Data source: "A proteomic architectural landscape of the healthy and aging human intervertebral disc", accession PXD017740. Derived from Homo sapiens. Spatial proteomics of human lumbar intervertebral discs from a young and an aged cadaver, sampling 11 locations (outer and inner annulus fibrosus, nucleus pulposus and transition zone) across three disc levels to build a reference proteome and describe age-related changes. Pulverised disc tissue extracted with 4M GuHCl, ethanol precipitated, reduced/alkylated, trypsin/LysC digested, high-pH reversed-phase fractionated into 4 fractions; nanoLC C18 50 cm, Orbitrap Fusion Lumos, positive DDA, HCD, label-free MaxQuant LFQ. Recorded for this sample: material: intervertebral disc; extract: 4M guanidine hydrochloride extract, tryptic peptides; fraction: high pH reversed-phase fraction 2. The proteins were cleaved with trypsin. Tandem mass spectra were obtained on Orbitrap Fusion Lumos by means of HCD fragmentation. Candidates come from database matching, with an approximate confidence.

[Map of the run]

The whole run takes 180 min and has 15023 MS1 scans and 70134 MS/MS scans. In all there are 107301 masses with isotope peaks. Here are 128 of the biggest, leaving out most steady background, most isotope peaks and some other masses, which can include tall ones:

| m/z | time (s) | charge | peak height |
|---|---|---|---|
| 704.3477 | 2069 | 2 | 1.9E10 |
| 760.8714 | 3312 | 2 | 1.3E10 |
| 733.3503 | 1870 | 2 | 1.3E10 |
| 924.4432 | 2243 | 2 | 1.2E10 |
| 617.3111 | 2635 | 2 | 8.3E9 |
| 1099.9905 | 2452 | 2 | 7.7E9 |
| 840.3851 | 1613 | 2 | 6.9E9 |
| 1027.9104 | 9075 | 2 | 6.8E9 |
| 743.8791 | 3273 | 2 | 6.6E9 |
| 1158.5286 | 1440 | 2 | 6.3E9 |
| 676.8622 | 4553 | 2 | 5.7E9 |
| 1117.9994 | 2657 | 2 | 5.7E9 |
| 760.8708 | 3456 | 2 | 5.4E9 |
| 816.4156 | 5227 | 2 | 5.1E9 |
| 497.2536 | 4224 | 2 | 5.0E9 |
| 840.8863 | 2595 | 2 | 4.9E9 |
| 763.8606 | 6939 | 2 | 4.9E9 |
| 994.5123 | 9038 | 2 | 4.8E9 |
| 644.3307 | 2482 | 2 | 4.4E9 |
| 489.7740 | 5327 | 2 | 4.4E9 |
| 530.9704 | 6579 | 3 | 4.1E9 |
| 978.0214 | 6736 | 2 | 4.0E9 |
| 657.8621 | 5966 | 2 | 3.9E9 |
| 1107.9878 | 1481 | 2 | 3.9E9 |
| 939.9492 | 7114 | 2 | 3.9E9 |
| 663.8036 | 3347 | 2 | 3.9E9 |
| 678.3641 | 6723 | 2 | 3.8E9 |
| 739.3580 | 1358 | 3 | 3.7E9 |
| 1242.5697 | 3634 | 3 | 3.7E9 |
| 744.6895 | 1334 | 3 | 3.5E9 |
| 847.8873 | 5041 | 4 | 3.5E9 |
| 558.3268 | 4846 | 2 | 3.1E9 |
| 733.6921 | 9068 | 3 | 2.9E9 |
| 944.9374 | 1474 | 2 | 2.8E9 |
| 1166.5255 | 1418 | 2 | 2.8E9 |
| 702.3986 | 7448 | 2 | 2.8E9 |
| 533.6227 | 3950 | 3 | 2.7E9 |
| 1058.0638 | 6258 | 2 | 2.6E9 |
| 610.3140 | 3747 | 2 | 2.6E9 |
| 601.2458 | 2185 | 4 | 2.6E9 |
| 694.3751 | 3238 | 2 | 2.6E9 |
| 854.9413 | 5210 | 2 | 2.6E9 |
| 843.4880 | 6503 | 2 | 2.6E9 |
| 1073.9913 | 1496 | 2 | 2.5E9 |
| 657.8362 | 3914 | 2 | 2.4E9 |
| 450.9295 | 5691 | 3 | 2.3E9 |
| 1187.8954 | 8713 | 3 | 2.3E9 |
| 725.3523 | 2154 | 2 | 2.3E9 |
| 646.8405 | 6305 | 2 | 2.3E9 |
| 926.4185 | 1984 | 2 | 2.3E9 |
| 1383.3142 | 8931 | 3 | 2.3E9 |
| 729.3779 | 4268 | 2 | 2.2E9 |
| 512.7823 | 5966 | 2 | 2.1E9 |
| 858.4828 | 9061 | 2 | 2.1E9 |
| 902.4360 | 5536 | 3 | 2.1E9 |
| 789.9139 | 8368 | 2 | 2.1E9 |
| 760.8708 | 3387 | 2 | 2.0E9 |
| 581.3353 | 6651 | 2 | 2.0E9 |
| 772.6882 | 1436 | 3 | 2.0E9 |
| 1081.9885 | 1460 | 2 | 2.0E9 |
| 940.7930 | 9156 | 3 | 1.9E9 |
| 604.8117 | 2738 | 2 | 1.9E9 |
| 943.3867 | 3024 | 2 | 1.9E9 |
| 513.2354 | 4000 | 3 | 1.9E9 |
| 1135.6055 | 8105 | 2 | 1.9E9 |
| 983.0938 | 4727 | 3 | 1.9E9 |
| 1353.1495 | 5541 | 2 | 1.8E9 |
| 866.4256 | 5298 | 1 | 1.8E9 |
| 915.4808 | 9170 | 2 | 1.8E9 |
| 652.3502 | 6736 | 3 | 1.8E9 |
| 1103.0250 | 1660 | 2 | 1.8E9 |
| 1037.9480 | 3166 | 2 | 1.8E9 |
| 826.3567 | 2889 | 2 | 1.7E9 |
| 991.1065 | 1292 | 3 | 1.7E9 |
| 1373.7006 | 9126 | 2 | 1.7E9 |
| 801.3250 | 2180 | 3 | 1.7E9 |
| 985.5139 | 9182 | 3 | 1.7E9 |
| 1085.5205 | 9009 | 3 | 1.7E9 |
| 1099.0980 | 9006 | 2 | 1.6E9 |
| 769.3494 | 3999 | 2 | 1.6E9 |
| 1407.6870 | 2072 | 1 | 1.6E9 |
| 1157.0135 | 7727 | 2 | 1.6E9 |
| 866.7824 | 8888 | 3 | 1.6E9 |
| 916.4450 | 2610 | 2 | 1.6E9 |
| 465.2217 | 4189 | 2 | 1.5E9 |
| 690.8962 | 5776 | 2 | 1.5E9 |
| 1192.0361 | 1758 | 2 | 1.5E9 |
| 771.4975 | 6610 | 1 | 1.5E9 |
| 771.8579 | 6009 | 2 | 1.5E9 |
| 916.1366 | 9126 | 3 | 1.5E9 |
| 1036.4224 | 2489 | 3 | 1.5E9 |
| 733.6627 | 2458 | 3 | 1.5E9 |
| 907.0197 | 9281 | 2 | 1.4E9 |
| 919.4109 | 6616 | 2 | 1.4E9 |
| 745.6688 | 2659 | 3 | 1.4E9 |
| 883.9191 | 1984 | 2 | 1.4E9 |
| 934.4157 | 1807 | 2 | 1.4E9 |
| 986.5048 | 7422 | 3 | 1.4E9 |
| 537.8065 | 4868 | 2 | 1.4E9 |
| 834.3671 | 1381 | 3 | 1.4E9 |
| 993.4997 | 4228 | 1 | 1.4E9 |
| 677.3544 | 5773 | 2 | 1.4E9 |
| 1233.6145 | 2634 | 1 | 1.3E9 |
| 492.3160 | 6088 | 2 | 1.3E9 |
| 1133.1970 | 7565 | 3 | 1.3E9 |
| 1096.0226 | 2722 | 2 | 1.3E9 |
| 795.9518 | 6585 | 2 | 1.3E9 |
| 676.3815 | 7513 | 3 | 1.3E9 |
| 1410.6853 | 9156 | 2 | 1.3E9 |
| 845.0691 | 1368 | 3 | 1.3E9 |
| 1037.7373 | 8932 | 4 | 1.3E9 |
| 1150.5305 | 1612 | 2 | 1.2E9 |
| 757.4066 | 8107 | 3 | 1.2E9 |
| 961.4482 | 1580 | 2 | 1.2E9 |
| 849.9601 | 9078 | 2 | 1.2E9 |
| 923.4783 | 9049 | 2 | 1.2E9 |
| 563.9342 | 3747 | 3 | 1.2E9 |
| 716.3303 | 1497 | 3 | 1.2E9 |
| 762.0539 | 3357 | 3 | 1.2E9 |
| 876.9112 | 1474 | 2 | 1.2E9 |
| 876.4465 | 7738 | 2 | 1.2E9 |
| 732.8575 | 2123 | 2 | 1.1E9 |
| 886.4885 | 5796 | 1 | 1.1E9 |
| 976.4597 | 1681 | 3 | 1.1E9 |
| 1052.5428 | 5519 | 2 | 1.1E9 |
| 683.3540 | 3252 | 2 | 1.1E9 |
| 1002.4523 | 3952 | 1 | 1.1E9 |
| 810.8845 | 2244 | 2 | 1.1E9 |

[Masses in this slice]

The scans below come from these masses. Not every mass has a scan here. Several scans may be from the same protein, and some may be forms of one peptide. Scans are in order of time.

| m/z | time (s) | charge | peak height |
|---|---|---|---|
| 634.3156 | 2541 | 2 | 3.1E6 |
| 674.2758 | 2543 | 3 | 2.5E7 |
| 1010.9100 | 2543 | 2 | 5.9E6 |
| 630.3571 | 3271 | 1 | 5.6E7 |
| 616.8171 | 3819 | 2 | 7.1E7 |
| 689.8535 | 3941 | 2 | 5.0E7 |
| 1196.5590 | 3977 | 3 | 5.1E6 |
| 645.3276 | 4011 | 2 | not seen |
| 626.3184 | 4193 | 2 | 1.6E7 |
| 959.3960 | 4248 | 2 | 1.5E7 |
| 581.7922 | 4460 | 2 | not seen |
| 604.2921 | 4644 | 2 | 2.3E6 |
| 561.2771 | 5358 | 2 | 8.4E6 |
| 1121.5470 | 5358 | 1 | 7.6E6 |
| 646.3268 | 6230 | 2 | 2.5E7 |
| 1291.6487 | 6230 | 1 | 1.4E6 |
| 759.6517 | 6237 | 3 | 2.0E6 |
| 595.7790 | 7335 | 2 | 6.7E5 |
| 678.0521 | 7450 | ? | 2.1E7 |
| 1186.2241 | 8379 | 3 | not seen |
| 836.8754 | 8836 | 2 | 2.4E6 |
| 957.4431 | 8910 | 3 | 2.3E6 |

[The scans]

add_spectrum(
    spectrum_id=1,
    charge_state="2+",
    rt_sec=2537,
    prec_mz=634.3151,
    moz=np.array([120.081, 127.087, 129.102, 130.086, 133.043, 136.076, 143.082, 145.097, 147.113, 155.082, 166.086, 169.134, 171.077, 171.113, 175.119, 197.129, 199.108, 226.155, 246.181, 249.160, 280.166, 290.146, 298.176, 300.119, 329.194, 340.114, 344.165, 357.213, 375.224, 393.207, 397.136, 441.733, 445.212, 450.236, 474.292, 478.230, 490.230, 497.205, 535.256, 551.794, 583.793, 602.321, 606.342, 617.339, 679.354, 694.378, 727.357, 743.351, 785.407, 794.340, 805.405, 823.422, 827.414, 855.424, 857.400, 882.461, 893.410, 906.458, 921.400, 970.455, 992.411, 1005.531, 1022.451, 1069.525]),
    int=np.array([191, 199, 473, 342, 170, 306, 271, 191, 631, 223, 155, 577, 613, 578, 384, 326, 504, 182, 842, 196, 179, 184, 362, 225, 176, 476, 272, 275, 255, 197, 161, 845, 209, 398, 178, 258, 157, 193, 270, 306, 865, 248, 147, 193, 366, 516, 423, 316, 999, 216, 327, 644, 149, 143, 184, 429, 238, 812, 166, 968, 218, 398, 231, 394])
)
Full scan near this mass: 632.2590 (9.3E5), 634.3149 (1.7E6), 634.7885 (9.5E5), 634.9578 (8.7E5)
Fragment annotation: y1-H2O+ = 129.102, y1-NH3+ = 130.086, imm Y = 136.076, y1+ = 147.113, int. PV-CO = 169.134, a2+ = 171.113, int. PV = 197.129, b2+ = 199.108, y2+ = 246.181, b3-H2O+ = 280.166, b3+ = 298.176, int. PVM(+15.99) = 344.165, y3-H2O+ = 357.213, y3+ = 375.224, b4+ = 445.212, y4+ = 474.292, y10-CH4SO++ = 551.794, y10++ = 583.793, parent-CH4SO++ = 602.321, y6+ = 694.378, b7+ = 794.340, y7-H2O+ = 805.405, y7+ = 823.422, b8+ = 893.410, y8-CH4SO+ = 906.458, y8+ = 970.455, y9-CH4SO+ = 1005.531, b9+ = 1022.451, y9+ = 1069.525
Match: TPVM(+15.99)EGYVEVK 0.99

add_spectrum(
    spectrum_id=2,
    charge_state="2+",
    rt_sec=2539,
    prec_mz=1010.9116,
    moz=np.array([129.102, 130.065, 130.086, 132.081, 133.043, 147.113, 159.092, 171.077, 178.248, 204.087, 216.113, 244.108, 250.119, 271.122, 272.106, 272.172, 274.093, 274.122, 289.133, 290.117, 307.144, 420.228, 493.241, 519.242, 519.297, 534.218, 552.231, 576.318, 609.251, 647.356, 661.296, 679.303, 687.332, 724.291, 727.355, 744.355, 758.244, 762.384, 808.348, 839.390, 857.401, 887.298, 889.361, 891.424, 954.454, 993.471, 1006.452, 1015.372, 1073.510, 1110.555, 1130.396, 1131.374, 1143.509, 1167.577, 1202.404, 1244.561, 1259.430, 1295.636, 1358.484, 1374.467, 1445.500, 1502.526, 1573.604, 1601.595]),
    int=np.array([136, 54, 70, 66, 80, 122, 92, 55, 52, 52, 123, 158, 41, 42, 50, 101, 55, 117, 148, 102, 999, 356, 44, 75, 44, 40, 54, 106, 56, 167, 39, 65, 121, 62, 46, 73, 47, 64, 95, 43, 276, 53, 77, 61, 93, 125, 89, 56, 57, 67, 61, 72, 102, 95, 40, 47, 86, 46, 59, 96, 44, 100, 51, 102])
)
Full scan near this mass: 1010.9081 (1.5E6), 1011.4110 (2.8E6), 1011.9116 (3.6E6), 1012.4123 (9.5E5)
Fragment annotation: y1-H2O+ = 129.102, y1-NH3+ = 130.086, imm C(cam) = 133.043, y1+ = 147.113, imm W = 159.092, a2+ = 216.113, b2+ = 244.108, int. IC(+57.02) = 274.122, y2-H2O+ = 289.133, y2-NH3+ = 290.117, y2+ = 307.144, y3+ = 420.228, y4+ = 519.297, y5+ = 576.318, y6+ = 647.356, y7+ = 762.384, y16++ = 889.361, y8+ = 891.424, y9+ = 1006.452, b9+ = 1015.372, b10+ = 1130.396, y10+ = 1143.509, y11+ = 1244.561, b11+ = 1259.430, b12+ = 1374.467, b13+ = 1445.500, b14+ = 1502.526, a15+ = 1573.604, b15+ = 1601.595
Match: GWGNSDC(+57.02)THDEDAGVIC(+57.02)K 0.99

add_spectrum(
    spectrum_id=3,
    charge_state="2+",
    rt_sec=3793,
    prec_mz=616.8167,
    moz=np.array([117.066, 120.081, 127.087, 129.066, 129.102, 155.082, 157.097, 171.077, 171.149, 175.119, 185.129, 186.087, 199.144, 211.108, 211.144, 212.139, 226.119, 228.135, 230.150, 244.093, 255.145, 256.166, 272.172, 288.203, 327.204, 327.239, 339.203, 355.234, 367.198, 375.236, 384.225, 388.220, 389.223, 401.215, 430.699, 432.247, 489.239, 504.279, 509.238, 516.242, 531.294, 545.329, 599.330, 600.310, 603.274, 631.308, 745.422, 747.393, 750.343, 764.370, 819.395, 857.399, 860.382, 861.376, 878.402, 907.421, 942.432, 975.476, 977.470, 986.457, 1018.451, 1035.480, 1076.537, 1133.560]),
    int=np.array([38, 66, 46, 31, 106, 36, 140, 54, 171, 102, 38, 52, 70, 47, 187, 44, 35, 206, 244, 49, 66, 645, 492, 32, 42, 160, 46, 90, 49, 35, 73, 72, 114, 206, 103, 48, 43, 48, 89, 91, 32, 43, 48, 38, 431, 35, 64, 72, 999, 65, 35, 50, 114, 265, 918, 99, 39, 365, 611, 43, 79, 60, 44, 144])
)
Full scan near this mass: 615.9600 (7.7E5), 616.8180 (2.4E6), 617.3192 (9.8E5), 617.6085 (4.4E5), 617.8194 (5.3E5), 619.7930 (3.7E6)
Fragment annotation: imm F = 120.081, a2+ = 129.102, b2+ = 157.097, y1+ = 175.119, int. VQ = 228.135, y2-NH3+ = 255.145, b3+ = 256.166, y2+ = 272.172, a4+ = 327.239, b4+ = 355.234, int. GVVQ = 384.225, y3+ = 401.215, y7-H2O++ = 430.699, y8++ = 489.239, y4+ = 516.242, y5+ = 603.274, y6+ = 750.343, y7-NH3+ = 861.376, y7+ = 878.402, y8+ = 977.470, y9+ = 1076.537, y10+ = 1133.560
Match: VGVVQFSDEPR 0.99
Another precursor seems to contribute: VVQC(+57.02)SDLGLDK [z=2] - b2+ = 199.144, b3+ = 327.204, y4+ = 432.247, y5+ = 545.329, y7+ = 747.393, y8+ = 907.421, y9+ = 1035.480

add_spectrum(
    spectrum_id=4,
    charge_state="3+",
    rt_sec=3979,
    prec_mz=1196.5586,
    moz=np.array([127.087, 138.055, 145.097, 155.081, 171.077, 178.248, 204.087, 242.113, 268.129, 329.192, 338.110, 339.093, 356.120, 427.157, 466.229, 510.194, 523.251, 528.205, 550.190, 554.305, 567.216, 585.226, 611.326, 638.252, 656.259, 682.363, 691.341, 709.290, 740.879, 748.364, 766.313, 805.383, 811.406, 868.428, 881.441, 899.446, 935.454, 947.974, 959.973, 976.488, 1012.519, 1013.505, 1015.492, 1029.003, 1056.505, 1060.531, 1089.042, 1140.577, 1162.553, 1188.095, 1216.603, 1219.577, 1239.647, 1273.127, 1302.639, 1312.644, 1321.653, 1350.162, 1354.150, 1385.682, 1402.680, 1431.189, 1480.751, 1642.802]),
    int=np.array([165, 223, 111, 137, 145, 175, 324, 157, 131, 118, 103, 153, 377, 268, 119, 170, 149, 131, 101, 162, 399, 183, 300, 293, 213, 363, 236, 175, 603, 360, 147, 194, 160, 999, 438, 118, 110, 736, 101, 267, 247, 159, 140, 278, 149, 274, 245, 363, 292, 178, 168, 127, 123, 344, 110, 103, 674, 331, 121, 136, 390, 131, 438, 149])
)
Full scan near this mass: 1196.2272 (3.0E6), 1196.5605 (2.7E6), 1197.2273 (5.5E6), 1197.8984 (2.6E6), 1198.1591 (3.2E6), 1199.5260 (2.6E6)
Fragment annotation: nothing assigned
Match: none found

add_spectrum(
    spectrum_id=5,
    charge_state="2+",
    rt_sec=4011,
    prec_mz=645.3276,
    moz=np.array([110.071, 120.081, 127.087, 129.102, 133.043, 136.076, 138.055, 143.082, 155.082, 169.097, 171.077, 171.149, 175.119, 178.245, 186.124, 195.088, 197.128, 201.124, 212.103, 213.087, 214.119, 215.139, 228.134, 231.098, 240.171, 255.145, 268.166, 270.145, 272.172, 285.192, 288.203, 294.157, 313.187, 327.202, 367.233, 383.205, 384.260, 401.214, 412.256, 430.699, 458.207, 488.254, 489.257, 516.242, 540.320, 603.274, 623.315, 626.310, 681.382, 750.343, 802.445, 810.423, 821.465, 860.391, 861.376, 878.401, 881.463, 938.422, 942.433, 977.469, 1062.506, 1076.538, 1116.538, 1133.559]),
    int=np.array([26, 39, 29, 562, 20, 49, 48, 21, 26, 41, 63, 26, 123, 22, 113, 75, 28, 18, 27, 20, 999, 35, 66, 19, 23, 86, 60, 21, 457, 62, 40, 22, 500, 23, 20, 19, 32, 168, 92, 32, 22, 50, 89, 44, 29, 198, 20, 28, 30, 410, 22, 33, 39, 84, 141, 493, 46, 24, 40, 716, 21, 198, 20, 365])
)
Compared with scan 3, the neutral mass is about 57.02 Da heavier. The peaks in common include scan 3's y3+, y4+, y5+, y6+, y7+, y8+, y9+ and y10+. Shifted by that mass: that scan's b2+ to 214.119, b3+ to 313.187, b4+ to 412.256.
Fragment annotation: imm F = 120.081, a1+ = 129.102, y1+ = 175.119, a2+ = 186.124, b2+ = 214.119, int. VQ = 228.134, y2-NH3+ = 255.145, y2+ = 272.172, a3+ = 285.192, b3+ = 313.187, int. VVQ = 327.202, y3-H2O+ = 383.205, a4+ = 384.260, y3+ = 401.214, b4+ = 412.256, y7-H2O++ = 430.699, y4+ = 516.242, b5+ = 540.320, y5+ = 603.274, y6+ = 750.343, y7-H2O+ = 860.391, y7-NH3+ = 861.376, y7+ = 878.401, y8+ = 977.469, y9+ = 1076.538, y10-NH3+ = 1116.538, y10+ = 1133.559
Match: (+57.02)-VGVVQFSDEPR 0.90

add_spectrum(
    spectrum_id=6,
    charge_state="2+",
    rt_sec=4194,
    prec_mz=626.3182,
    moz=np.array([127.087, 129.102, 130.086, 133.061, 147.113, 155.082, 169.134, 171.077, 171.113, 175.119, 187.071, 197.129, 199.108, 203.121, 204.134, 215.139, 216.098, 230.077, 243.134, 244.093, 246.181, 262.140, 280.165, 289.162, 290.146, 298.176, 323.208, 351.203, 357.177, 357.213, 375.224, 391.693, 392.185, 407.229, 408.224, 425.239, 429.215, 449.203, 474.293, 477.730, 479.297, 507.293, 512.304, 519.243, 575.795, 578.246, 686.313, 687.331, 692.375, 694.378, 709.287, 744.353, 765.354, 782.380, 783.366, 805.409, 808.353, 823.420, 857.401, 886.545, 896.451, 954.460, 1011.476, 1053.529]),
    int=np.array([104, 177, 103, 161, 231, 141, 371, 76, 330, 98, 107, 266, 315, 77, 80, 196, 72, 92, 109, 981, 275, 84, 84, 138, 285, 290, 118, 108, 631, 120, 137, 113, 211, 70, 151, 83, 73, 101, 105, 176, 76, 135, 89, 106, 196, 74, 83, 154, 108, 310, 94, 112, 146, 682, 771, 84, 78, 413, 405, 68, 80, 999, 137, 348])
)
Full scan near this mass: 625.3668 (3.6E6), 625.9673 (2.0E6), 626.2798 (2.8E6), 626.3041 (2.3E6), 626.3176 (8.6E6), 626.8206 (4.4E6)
Relative to scan 1, the neutral mass is about 15.99 Da lighter. The peaks in common include that scan's b2+, b3+, y1+, y2+, y3+, y4+, y6+ and y7+. Moved by the same mass, divided by the ion's charge: scan 1's b4+ to 429.215, y8+ to 954.460, y9+ to 1053.529, y10++ to 575.795.
Fragment annotation: y1-H2O+ = 129.102, y1-NH3+ = 130.086, y1+ = 147.113, a2+ = 171.113, b2+ = 199.108, y2+ = 246.181, b3-H2O+ = 280.165, b3+ = 298.176, y3-H2O+ = 357.213, y3+ = 375.224, int. YVE = 392.185, b4+ = 429.215, int. EGYV = 449.203, y4+ = 474.293, y8++ = 477.730, y10++ = 575.795, y6+ = 694.378, y7-H2O+ = 805.409, y7+ = 823.420, y8+ = 954.460, y9+ = 1053.529
Match: TPVMEGYVEVK 0.99

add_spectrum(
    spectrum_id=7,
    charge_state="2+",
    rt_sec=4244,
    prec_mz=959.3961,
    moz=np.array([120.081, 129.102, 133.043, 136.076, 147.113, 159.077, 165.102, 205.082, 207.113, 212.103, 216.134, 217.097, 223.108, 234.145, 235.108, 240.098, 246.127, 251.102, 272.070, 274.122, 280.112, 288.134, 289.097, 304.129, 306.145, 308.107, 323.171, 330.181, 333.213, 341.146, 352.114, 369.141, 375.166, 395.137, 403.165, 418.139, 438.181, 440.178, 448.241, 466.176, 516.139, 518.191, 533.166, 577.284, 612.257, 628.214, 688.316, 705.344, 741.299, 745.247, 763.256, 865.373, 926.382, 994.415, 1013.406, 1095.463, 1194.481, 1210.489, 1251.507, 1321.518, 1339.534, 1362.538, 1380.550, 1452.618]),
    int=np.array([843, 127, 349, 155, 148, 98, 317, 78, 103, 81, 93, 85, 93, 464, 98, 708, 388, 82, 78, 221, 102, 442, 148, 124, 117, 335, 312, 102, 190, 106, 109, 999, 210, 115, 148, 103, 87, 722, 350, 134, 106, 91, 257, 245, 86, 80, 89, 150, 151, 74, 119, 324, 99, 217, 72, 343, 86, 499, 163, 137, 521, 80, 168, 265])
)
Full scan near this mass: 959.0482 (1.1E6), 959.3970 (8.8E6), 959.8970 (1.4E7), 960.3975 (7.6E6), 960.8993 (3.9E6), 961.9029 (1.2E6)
Fragment annotation: imm F = 120.081, y1-H2O+ = 129.102, imm C(cam) = 133.043, y1+ = 147.113, b2+ = 159.077, int. SF-CO = 207.113, y2-H2O+ = 216.134, int. SF-H2O = 217.097, y2+ = 234.145, int. SF = 235.108, int. C(+57.02)L-CO = 246.127, int. C(+57.02)L = 274.122, int. FC(+57.02)-CO = 280.112, b3-H2O+ = 288.134, int. C(+57.02)Q = 289.097, b3+ = 306.145, int. FC(+57.02) = 308.107, y3+ = 333.213, int. SFC(+57.02) = 395.137, int. C(+57.02)LE = 403.165, int. EC(+57.02)Q = 418.139, a4+ = 438.181, y4+ = 448.241, b4+ = 466.176, int. C(+57.02)LED = 518.191, int. C(+57.02)QED = 533.166, y5+ = 577.284, y6-NH3+ = 688.316, y6+ = 705.344, y7+ = 865.373, y8+ = 994.415, y9+ = 1095.463, y10+ = 1210.489, y11-H2O+ = 1321.518, y11+ = 1339.534, y12+ = 1452.618
Match: ASFC(+57.02)LEDTEC(+57.02)QEDVSK 0.99

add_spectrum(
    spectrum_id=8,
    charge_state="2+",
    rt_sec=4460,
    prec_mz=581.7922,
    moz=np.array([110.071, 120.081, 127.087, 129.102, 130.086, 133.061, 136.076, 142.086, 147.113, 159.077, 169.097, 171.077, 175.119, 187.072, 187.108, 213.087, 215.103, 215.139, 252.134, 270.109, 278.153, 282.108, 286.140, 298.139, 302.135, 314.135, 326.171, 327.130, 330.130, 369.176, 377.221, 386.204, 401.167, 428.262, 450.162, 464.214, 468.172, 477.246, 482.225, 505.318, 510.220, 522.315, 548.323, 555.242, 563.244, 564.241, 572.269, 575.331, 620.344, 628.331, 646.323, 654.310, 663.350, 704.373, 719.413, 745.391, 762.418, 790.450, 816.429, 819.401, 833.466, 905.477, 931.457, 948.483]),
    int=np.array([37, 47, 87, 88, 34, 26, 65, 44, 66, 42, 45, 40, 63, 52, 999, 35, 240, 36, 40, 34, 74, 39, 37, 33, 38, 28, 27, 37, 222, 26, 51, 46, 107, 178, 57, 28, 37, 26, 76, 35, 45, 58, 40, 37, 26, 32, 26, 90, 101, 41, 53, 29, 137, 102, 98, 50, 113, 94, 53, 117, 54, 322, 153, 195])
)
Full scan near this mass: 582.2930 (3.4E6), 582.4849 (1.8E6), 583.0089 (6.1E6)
Fragment annotation: y1-H2O+ = 129.102, y1-NH3+ = 130.086, y1+ = 147.113, int. DA-CO = 159.077, int. DA = 187.072, a2+ = 187.108, b2+ = 215.103, y2+ = 278.153, int. VDA = 286.140, a3+ = 302.135, b3+ = 330.130, y3+ = 377.221, int. VDK(+43.01) = 386.204, b4+ = 401.167, b5-H2O+ = 482.225, y4+ = 548.323, y5-NH3+ = 646.323, y5+ = 663.350, y6-NH3+ = 745.391, y6+ = 762.418, y7-NH3+ = 816.429, y8-NH3+ = 931.457, y8+ = 948.483
Match: DVDAVDK(+43.01)VMK 0.90

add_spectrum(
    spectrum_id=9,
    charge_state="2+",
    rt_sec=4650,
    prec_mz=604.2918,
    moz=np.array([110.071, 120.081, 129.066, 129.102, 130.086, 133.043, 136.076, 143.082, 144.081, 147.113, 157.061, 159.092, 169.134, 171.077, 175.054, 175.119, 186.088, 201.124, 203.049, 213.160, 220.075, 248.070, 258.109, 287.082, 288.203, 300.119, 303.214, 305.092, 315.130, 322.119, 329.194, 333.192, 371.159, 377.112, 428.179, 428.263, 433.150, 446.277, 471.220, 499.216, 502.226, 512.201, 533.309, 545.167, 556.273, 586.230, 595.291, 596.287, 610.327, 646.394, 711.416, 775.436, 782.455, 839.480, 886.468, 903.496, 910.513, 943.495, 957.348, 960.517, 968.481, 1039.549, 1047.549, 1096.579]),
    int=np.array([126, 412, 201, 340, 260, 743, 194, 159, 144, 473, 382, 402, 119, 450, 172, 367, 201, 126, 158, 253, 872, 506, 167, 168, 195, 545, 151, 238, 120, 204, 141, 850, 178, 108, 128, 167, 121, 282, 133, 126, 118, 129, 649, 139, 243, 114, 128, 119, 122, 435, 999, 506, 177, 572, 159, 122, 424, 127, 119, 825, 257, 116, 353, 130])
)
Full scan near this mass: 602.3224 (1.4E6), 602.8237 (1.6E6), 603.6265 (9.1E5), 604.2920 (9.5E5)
Fragment annotation: y1-H2O+ = 129.102, y1-NH3+ = 130.086, a1+ = 133.043, y1+ = 147.113, imm W = 159.092, int. GQ = 186.088, int. LS = 201.124, a2+ = 220.075, b2+ = 248.070, int. QE = 258.109, b3-H2O+ = 287.082, b3+ = 305.092, int. GQE = 315.130, y2+ = 333.192, y3-H2O+ = 428.263, b4+ = 433.150, y3+ = 446.277, y4+ = 533.309, b5-NH3+ = 545.167, parent-H2O++ = 595.291, y5+ = 646.394, y6+ = 775.436, y7-NH3+ = 886.468, y7+ = 903.496, y8-NH3+ = 943.495, y8+ = 960.517, y9+ = 1047.549
Match: C(+57.02)SGQELSLWK 0.99

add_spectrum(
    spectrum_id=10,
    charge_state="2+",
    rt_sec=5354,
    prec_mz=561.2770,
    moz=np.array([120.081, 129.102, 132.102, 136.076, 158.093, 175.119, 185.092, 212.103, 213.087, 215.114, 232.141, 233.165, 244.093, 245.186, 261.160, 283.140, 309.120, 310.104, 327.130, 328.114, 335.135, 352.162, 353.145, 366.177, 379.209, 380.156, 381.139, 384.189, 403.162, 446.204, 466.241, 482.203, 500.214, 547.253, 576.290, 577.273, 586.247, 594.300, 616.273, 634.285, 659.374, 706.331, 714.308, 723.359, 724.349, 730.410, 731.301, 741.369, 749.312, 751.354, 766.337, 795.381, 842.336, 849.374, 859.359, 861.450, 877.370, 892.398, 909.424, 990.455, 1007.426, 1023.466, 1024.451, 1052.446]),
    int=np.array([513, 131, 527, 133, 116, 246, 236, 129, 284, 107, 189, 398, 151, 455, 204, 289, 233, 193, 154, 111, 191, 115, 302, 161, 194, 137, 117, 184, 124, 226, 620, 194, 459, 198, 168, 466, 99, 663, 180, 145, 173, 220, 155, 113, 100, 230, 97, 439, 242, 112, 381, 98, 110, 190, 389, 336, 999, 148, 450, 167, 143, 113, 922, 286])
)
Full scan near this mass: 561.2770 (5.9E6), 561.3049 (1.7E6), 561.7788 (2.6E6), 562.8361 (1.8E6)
Fragment annotation: y1+ = 132.102, imm Y = 136.076, y2+ = 245.186, int. PGQ = 283.140, int. PGQT = 384.189, b4+ = 446.204, b5+ = 547.253, int. PGQTSN(+0.98) = 586.247, b6-H2O+ = 616.273, b6+ = 634.285, b7-H2O+ = 731.301, b7+ = 749.312, a8+ = 849.374, b8-H2O+ = 859.359, b8+ = 877.370, b9+ = 990.455
Match: YPGQTSN(+0.98)QII 0.95

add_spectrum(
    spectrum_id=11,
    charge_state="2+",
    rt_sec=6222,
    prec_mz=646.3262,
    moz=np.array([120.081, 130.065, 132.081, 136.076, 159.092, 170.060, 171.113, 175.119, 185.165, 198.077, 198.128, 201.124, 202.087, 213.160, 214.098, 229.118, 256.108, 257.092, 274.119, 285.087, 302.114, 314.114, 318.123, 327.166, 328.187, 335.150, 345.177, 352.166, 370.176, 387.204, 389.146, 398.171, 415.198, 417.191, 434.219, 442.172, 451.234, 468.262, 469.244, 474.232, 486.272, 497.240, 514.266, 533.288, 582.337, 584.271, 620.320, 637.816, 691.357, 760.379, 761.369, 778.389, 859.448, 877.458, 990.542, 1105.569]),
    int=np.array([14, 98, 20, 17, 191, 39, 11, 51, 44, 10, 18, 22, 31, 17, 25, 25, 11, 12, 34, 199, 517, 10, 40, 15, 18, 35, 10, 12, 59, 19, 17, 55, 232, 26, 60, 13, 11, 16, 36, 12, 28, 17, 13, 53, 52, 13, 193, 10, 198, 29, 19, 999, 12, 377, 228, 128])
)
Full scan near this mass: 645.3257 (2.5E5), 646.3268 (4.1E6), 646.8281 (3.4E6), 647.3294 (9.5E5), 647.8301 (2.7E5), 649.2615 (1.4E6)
Fragment annotation: imm W = 159.092, y1+ = 175.119, int. LV-CO = 185.165, int. DL-CO = 201.124, int. LV = 213.160, int. DL = 229.118, a2+ = 274.119, b2+ = 302.114, y2-NH3+ = 318.123, int. DLV = 328.187, y2+ = 335.150, int. VSAS = 345.177, a3+ = 387.204, b3+ = 415.198, y3-NH3+ = 417.191, y3+ = 434.219, a4+ = 486.272, b4+ = 514.266, y4+ = 533.288, y5+ = 620.320, parent-NH3++ = 637.816, y6+ = 691.357, y7-H2O+ = 760.379, y7-NH3+ = 761.369, y7+ = 778.389, y8-H2O+ = 859.448, y8+ = 877.458, y9+ = 990.542, y10+ = 1105.569
Match: WDLVSASVVC(+57.02)R 0.99

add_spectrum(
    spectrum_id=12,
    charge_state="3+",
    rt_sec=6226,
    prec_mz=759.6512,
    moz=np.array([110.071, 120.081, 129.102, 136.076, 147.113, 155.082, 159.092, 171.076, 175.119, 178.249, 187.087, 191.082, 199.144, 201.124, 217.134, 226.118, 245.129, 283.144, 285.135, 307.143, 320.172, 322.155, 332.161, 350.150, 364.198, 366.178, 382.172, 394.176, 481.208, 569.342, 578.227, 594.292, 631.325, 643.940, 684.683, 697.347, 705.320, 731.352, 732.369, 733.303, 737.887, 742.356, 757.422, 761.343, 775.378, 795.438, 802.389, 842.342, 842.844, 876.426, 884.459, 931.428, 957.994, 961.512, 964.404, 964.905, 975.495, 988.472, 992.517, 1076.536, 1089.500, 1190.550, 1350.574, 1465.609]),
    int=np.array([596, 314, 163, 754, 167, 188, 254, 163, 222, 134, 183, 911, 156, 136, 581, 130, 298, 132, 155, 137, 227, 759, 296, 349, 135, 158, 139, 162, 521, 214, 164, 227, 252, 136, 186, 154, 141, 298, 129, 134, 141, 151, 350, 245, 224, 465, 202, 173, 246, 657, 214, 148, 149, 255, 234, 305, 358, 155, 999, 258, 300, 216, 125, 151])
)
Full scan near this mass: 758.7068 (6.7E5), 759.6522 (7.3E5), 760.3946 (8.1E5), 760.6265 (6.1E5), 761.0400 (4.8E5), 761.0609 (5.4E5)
Fragment annotation: imm H = 110.071, imm F = 120.081, y1-H2O+ = 129.102, imm Y = 136.076, y1+ = 147.113, imm W = 159.092, y2+ = 307.143, a2+ = 322.155, int. PFS = 332.161, b2+ = 350.150, y6++ = 366.178, y3+ = 394.176, y4+ = 481.208, int. PFSMD = 578.227, y5+ = 594.292, y6+ = 731.352, y13++ = 733.303, y7+ = 802.389, y8+ = 931.428, y17++ = 964.404, y17++ isotope = 964.905, y10+ = 1089.500, y11+ = 1190.550, y12+ = 1350.574, y13+ = 1465.609
Match: YWPFSMDC(+57.02)TGTEAHISSC(+57.02)K 0.99

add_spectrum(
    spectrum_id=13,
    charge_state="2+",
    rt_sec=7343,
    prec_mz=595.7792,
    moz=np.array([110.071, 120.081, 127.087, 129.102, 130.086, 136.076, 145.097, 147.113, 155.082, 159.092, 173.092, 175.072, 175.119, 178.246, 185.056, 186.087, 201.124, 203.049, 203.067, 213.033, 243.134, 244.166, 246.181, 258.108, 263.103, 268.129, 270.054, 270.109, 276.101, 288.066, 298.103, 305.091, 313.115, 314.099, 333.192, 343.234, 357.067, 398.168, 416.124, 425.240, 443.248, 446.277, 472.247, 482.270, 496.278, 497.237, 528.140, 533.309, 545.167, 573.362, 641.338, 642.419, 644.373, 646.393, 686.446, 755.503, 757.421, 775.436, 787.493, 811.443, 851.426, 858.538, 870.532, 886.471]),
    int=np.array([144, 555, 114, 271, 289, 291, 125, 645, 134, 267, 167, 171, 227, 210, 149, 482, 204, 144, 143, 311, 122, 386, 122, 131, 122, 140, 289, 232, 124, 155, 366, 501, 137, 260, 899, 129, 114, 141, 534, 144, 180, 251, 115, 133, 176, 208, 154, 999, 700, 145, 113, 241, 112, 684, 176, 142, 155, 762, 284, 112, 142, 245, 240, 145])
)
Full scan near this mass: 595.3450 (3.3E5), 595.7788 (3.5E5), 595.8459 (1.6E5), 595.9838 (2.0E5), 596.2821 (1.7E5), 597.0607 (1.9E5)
Fragment annotation: y1-H2O+ = 129.102, y1-NH3+ = 130.086, y1+ = 147.113, imm W = 159.092, int. LS = 201.124, int. EL = 243.134, int. GQ(-17.03)E = 298.103, b3+ = 305.091, y2+ = 333.192, b4+ = 416.124, int. ELSL = 443.248, y3+ = 446.277, y8++ = 472.247, b5-NH3+ = 528.140, y4+ = 533.309, b5+ = 545.167, y5+ = 646.393, y6-H2O+ = 757.421, y6+ = 775.436, y7+ = 886.471
Match: C(+57.02)SGQ(-17.03)ELSLWK 0.40

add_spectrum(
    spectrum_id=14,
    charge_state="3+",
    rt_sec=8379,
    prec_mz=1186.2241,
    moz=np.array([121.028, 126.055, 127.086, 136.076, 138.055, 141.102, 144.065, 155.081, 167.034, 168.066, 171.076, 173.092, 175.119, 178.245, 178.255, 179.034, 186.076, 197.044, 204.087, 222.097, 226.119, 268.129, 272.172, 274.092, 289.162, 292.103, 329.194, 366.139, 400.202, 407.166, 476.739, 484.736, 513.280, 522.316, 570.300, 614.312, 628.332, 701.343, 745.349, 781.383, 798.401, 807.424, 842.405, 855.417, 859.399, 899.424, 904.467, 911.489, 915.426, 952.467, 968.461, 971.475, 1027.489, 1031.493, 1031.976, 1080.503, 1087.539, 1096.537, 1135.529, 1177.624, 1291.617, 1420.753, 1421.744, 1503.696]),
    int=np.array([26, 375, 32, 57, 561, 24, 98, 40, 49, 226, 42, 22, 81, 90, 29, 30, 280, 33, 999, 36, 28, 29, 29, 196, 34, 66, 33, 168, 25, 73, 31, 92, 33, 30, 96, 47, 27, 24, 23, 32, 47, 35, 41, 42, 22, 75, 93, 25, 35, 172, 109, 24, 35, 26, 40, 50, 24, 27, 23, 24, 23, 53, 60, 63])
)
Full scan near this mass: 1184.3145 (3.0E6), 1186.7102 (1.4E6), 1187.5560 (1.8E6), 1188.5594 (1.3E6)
Fragment annotation: nothing assigned
Match: no reliable match

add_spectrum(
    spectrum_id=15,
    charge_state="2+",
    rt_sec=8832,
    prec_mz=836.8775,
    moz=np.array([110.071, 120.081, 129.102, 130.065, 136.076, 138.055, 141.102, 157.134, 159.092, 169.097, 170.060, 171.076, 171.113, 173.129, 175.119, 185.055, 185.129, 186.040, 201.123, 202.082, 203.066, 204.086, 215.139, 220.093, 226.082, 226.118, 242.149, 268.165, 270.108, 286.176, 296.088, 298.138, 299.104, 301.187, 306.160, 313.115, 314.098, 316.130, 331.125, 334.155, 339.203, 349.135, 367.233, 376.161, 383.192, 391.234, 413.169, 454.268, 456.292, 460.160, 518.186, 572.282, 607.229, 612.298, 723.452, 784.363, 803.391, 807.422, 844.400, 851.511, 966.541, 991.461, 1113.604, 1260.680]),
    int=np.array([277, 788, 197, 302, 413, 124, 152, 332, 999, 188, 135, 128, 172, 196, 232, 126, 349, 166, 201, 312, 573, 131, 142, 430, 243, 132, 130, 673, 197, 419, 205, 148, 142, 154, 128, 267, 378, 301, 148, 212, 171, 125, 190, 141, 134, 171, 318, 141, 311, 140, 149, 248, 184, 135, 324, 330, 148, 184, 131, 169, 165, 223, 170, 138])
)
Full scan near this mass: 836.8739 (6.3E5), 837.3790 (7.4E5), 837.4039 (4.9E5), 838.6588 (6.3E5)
Fragment annotation: imm F = 120.081, a2+ = 157.134, imm W = 159.092, b2+ = 185.129, y2-H2O+ = 202.082, y2-NH3+ = 203.066, y2+ = 220.093, b3-H2O+ = 268.165, b3+ = 286.176, y3-H2O+ = 331.125, y3+ = 349.135, b4-H2O+ = 367.233, int. NNF = 376.161, int. AC(+57.02)NN = 460.160, y4-NH3+ = 518.186, b8+ = 844.400, b9+ = 991.461
Match: ALTVAC(+57.02)NNFFWENS 0.85

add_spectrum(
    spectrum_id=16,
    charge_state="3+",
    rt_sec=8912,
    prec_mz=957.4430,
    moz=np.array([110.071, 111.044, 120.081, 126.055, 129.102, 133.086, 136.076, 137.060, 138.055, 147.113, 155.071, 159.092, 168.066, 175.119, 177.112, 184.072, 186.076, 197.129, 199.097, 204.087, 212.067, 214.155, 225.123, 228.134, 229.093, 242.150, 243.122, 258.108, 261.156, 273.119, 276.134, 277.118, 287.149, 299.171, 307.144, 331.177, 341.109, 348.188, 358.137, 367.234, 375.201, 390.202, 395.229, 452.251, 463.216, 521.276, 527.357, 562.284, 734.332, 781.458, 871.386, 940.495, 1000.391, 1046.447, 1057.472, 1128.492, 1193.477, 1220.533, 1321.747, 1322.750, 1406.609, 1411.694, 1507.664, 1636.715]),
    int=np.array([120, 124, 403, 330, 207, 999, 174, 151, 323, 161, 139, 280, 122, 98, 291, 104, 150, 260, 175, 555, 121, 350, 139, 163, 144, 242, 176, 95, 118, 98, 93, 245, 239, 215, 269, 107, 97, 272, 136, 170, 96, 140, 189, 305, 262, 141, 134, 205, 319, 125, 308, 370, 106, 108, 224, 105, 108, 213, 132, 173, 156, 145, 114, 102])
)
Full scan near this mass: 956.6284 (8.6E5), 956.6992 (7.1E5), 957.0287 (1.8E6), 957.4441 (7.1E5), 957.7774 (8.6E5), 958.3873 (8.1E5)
Fragment annotation: imm H = 110.071, imm F = 120.081, y1-H2O+ = 129.102, imm Y = 136.076, y1+ = 147.113, imm W = 159.092, a2+ = 214.155, b2-NH3+ = 225.123, int. GLG = 228.134, b2+ = 242.150, y2+ = 261.156, int. ASN = 273.119, int. GFA = 276.134, b3+ = 299.171, y3+ = 348.188, int. GLGF = 375.201, b4-NH3+ = 395.229, b5-NH3+ = 452.251, y4+ = 463.216, y5+ = 562.284, y7+ = 734.332, y8+ = 871.386, y9+ = 1057.472, y10+ = 1220.533, y11+ = 1406.609, y12+ = 1507.664, y13+ = 1636.715
Match: QLGLGFASNAFQETWYWHGDVN(+0.98)SNK 0.98

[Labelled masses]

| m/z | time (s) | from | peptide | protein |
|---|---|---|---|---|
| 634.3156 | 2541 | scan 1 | TPVM(+15.99)EGYVEVK | LOXL2 |
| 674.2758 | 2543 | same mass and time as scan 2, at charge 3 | GWGNSDC(+57.02)THDEDAGVIC(+57.02)K | LOXL3 |
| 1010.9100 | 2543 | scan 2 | GWGNSDC(+57.02)THDEDAGVIC(+57.02)K | LOXL3 |
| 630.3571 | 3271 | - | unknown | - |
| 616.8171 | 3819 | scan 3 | VGVVQFSDEPR | COL6A3 |
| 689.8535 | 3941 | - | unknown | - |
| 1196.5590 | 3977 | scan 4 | unknown | - |
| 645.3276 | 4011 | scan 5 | (+57.02)-VGVVQFSDEPR | COL6A3 |
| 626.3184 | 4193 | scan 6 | TPVMEGYVEVK | LOXL2 |
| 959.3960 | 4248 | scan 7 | ASFC(+57.02)LEDTEC(+57.02)QEDVSK | LOXL3 |
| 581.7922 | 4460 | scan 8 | DVDAVDK(+43.01)VMK | S100A1 |
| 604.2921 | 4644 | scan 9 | C(+57.02)SGQELSLWK | LOXL3 |
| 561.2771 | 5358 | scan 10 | YPGQTSN(+0.98)QII | LOXL3 |
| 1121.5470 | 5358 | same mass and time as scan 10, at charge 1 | YPGQTSN(+0.98)QII | LOXL3 |
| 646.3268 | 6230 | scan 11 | WDLVSASVVC(+57.02)R | LOXL2 |
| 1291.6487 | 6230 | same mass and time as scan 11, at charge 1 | WDLVSASVVC(+57.02)R | LOXL2 |
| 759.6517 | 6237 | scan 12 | YWPFSMDC(+57.02)TGTEAHISSC(+57.02)K | LOXL2 |
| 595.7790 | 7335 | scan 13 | C(+57.02)SGQ(-17.03)ELSLWK (only a guess) | LOXL3, if the peptide is right |
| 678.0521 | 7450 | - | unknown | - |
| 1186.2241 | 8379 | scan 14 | unknown | - |
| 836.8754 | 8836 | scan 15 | ALTVAC(+57.02)NNFFWENS | S100A1 |
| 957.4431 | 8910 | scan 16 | QLGLGFASNAFQETWYWHGDVN(+0.98)SNK | LOXL2 |

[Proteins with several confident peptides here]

- Scans 1, 6, 11, 12 and 16: 4 peptides of Lysyl oxidase homolog 2 (LOXL2, Q9Y4K0). These scans cover residues 199-209, 258-276, 355-365 and 479-503 of its 774 residues.
- Scans 2, 7, 9 and 10: 4 peptides of Lysyl oxidase homolog 3 (LOXL3, P58215). These scans cover residues 128-145, 376-385, 635-650 and 744-753 of its 753 residues. Scan 13 may belong here too.
- Scans 8 and 15: 2 peptides of Protein S100-A1 (S100A1, P23297). These scans cover residues 51-60 and 81-94 of its 94 residues.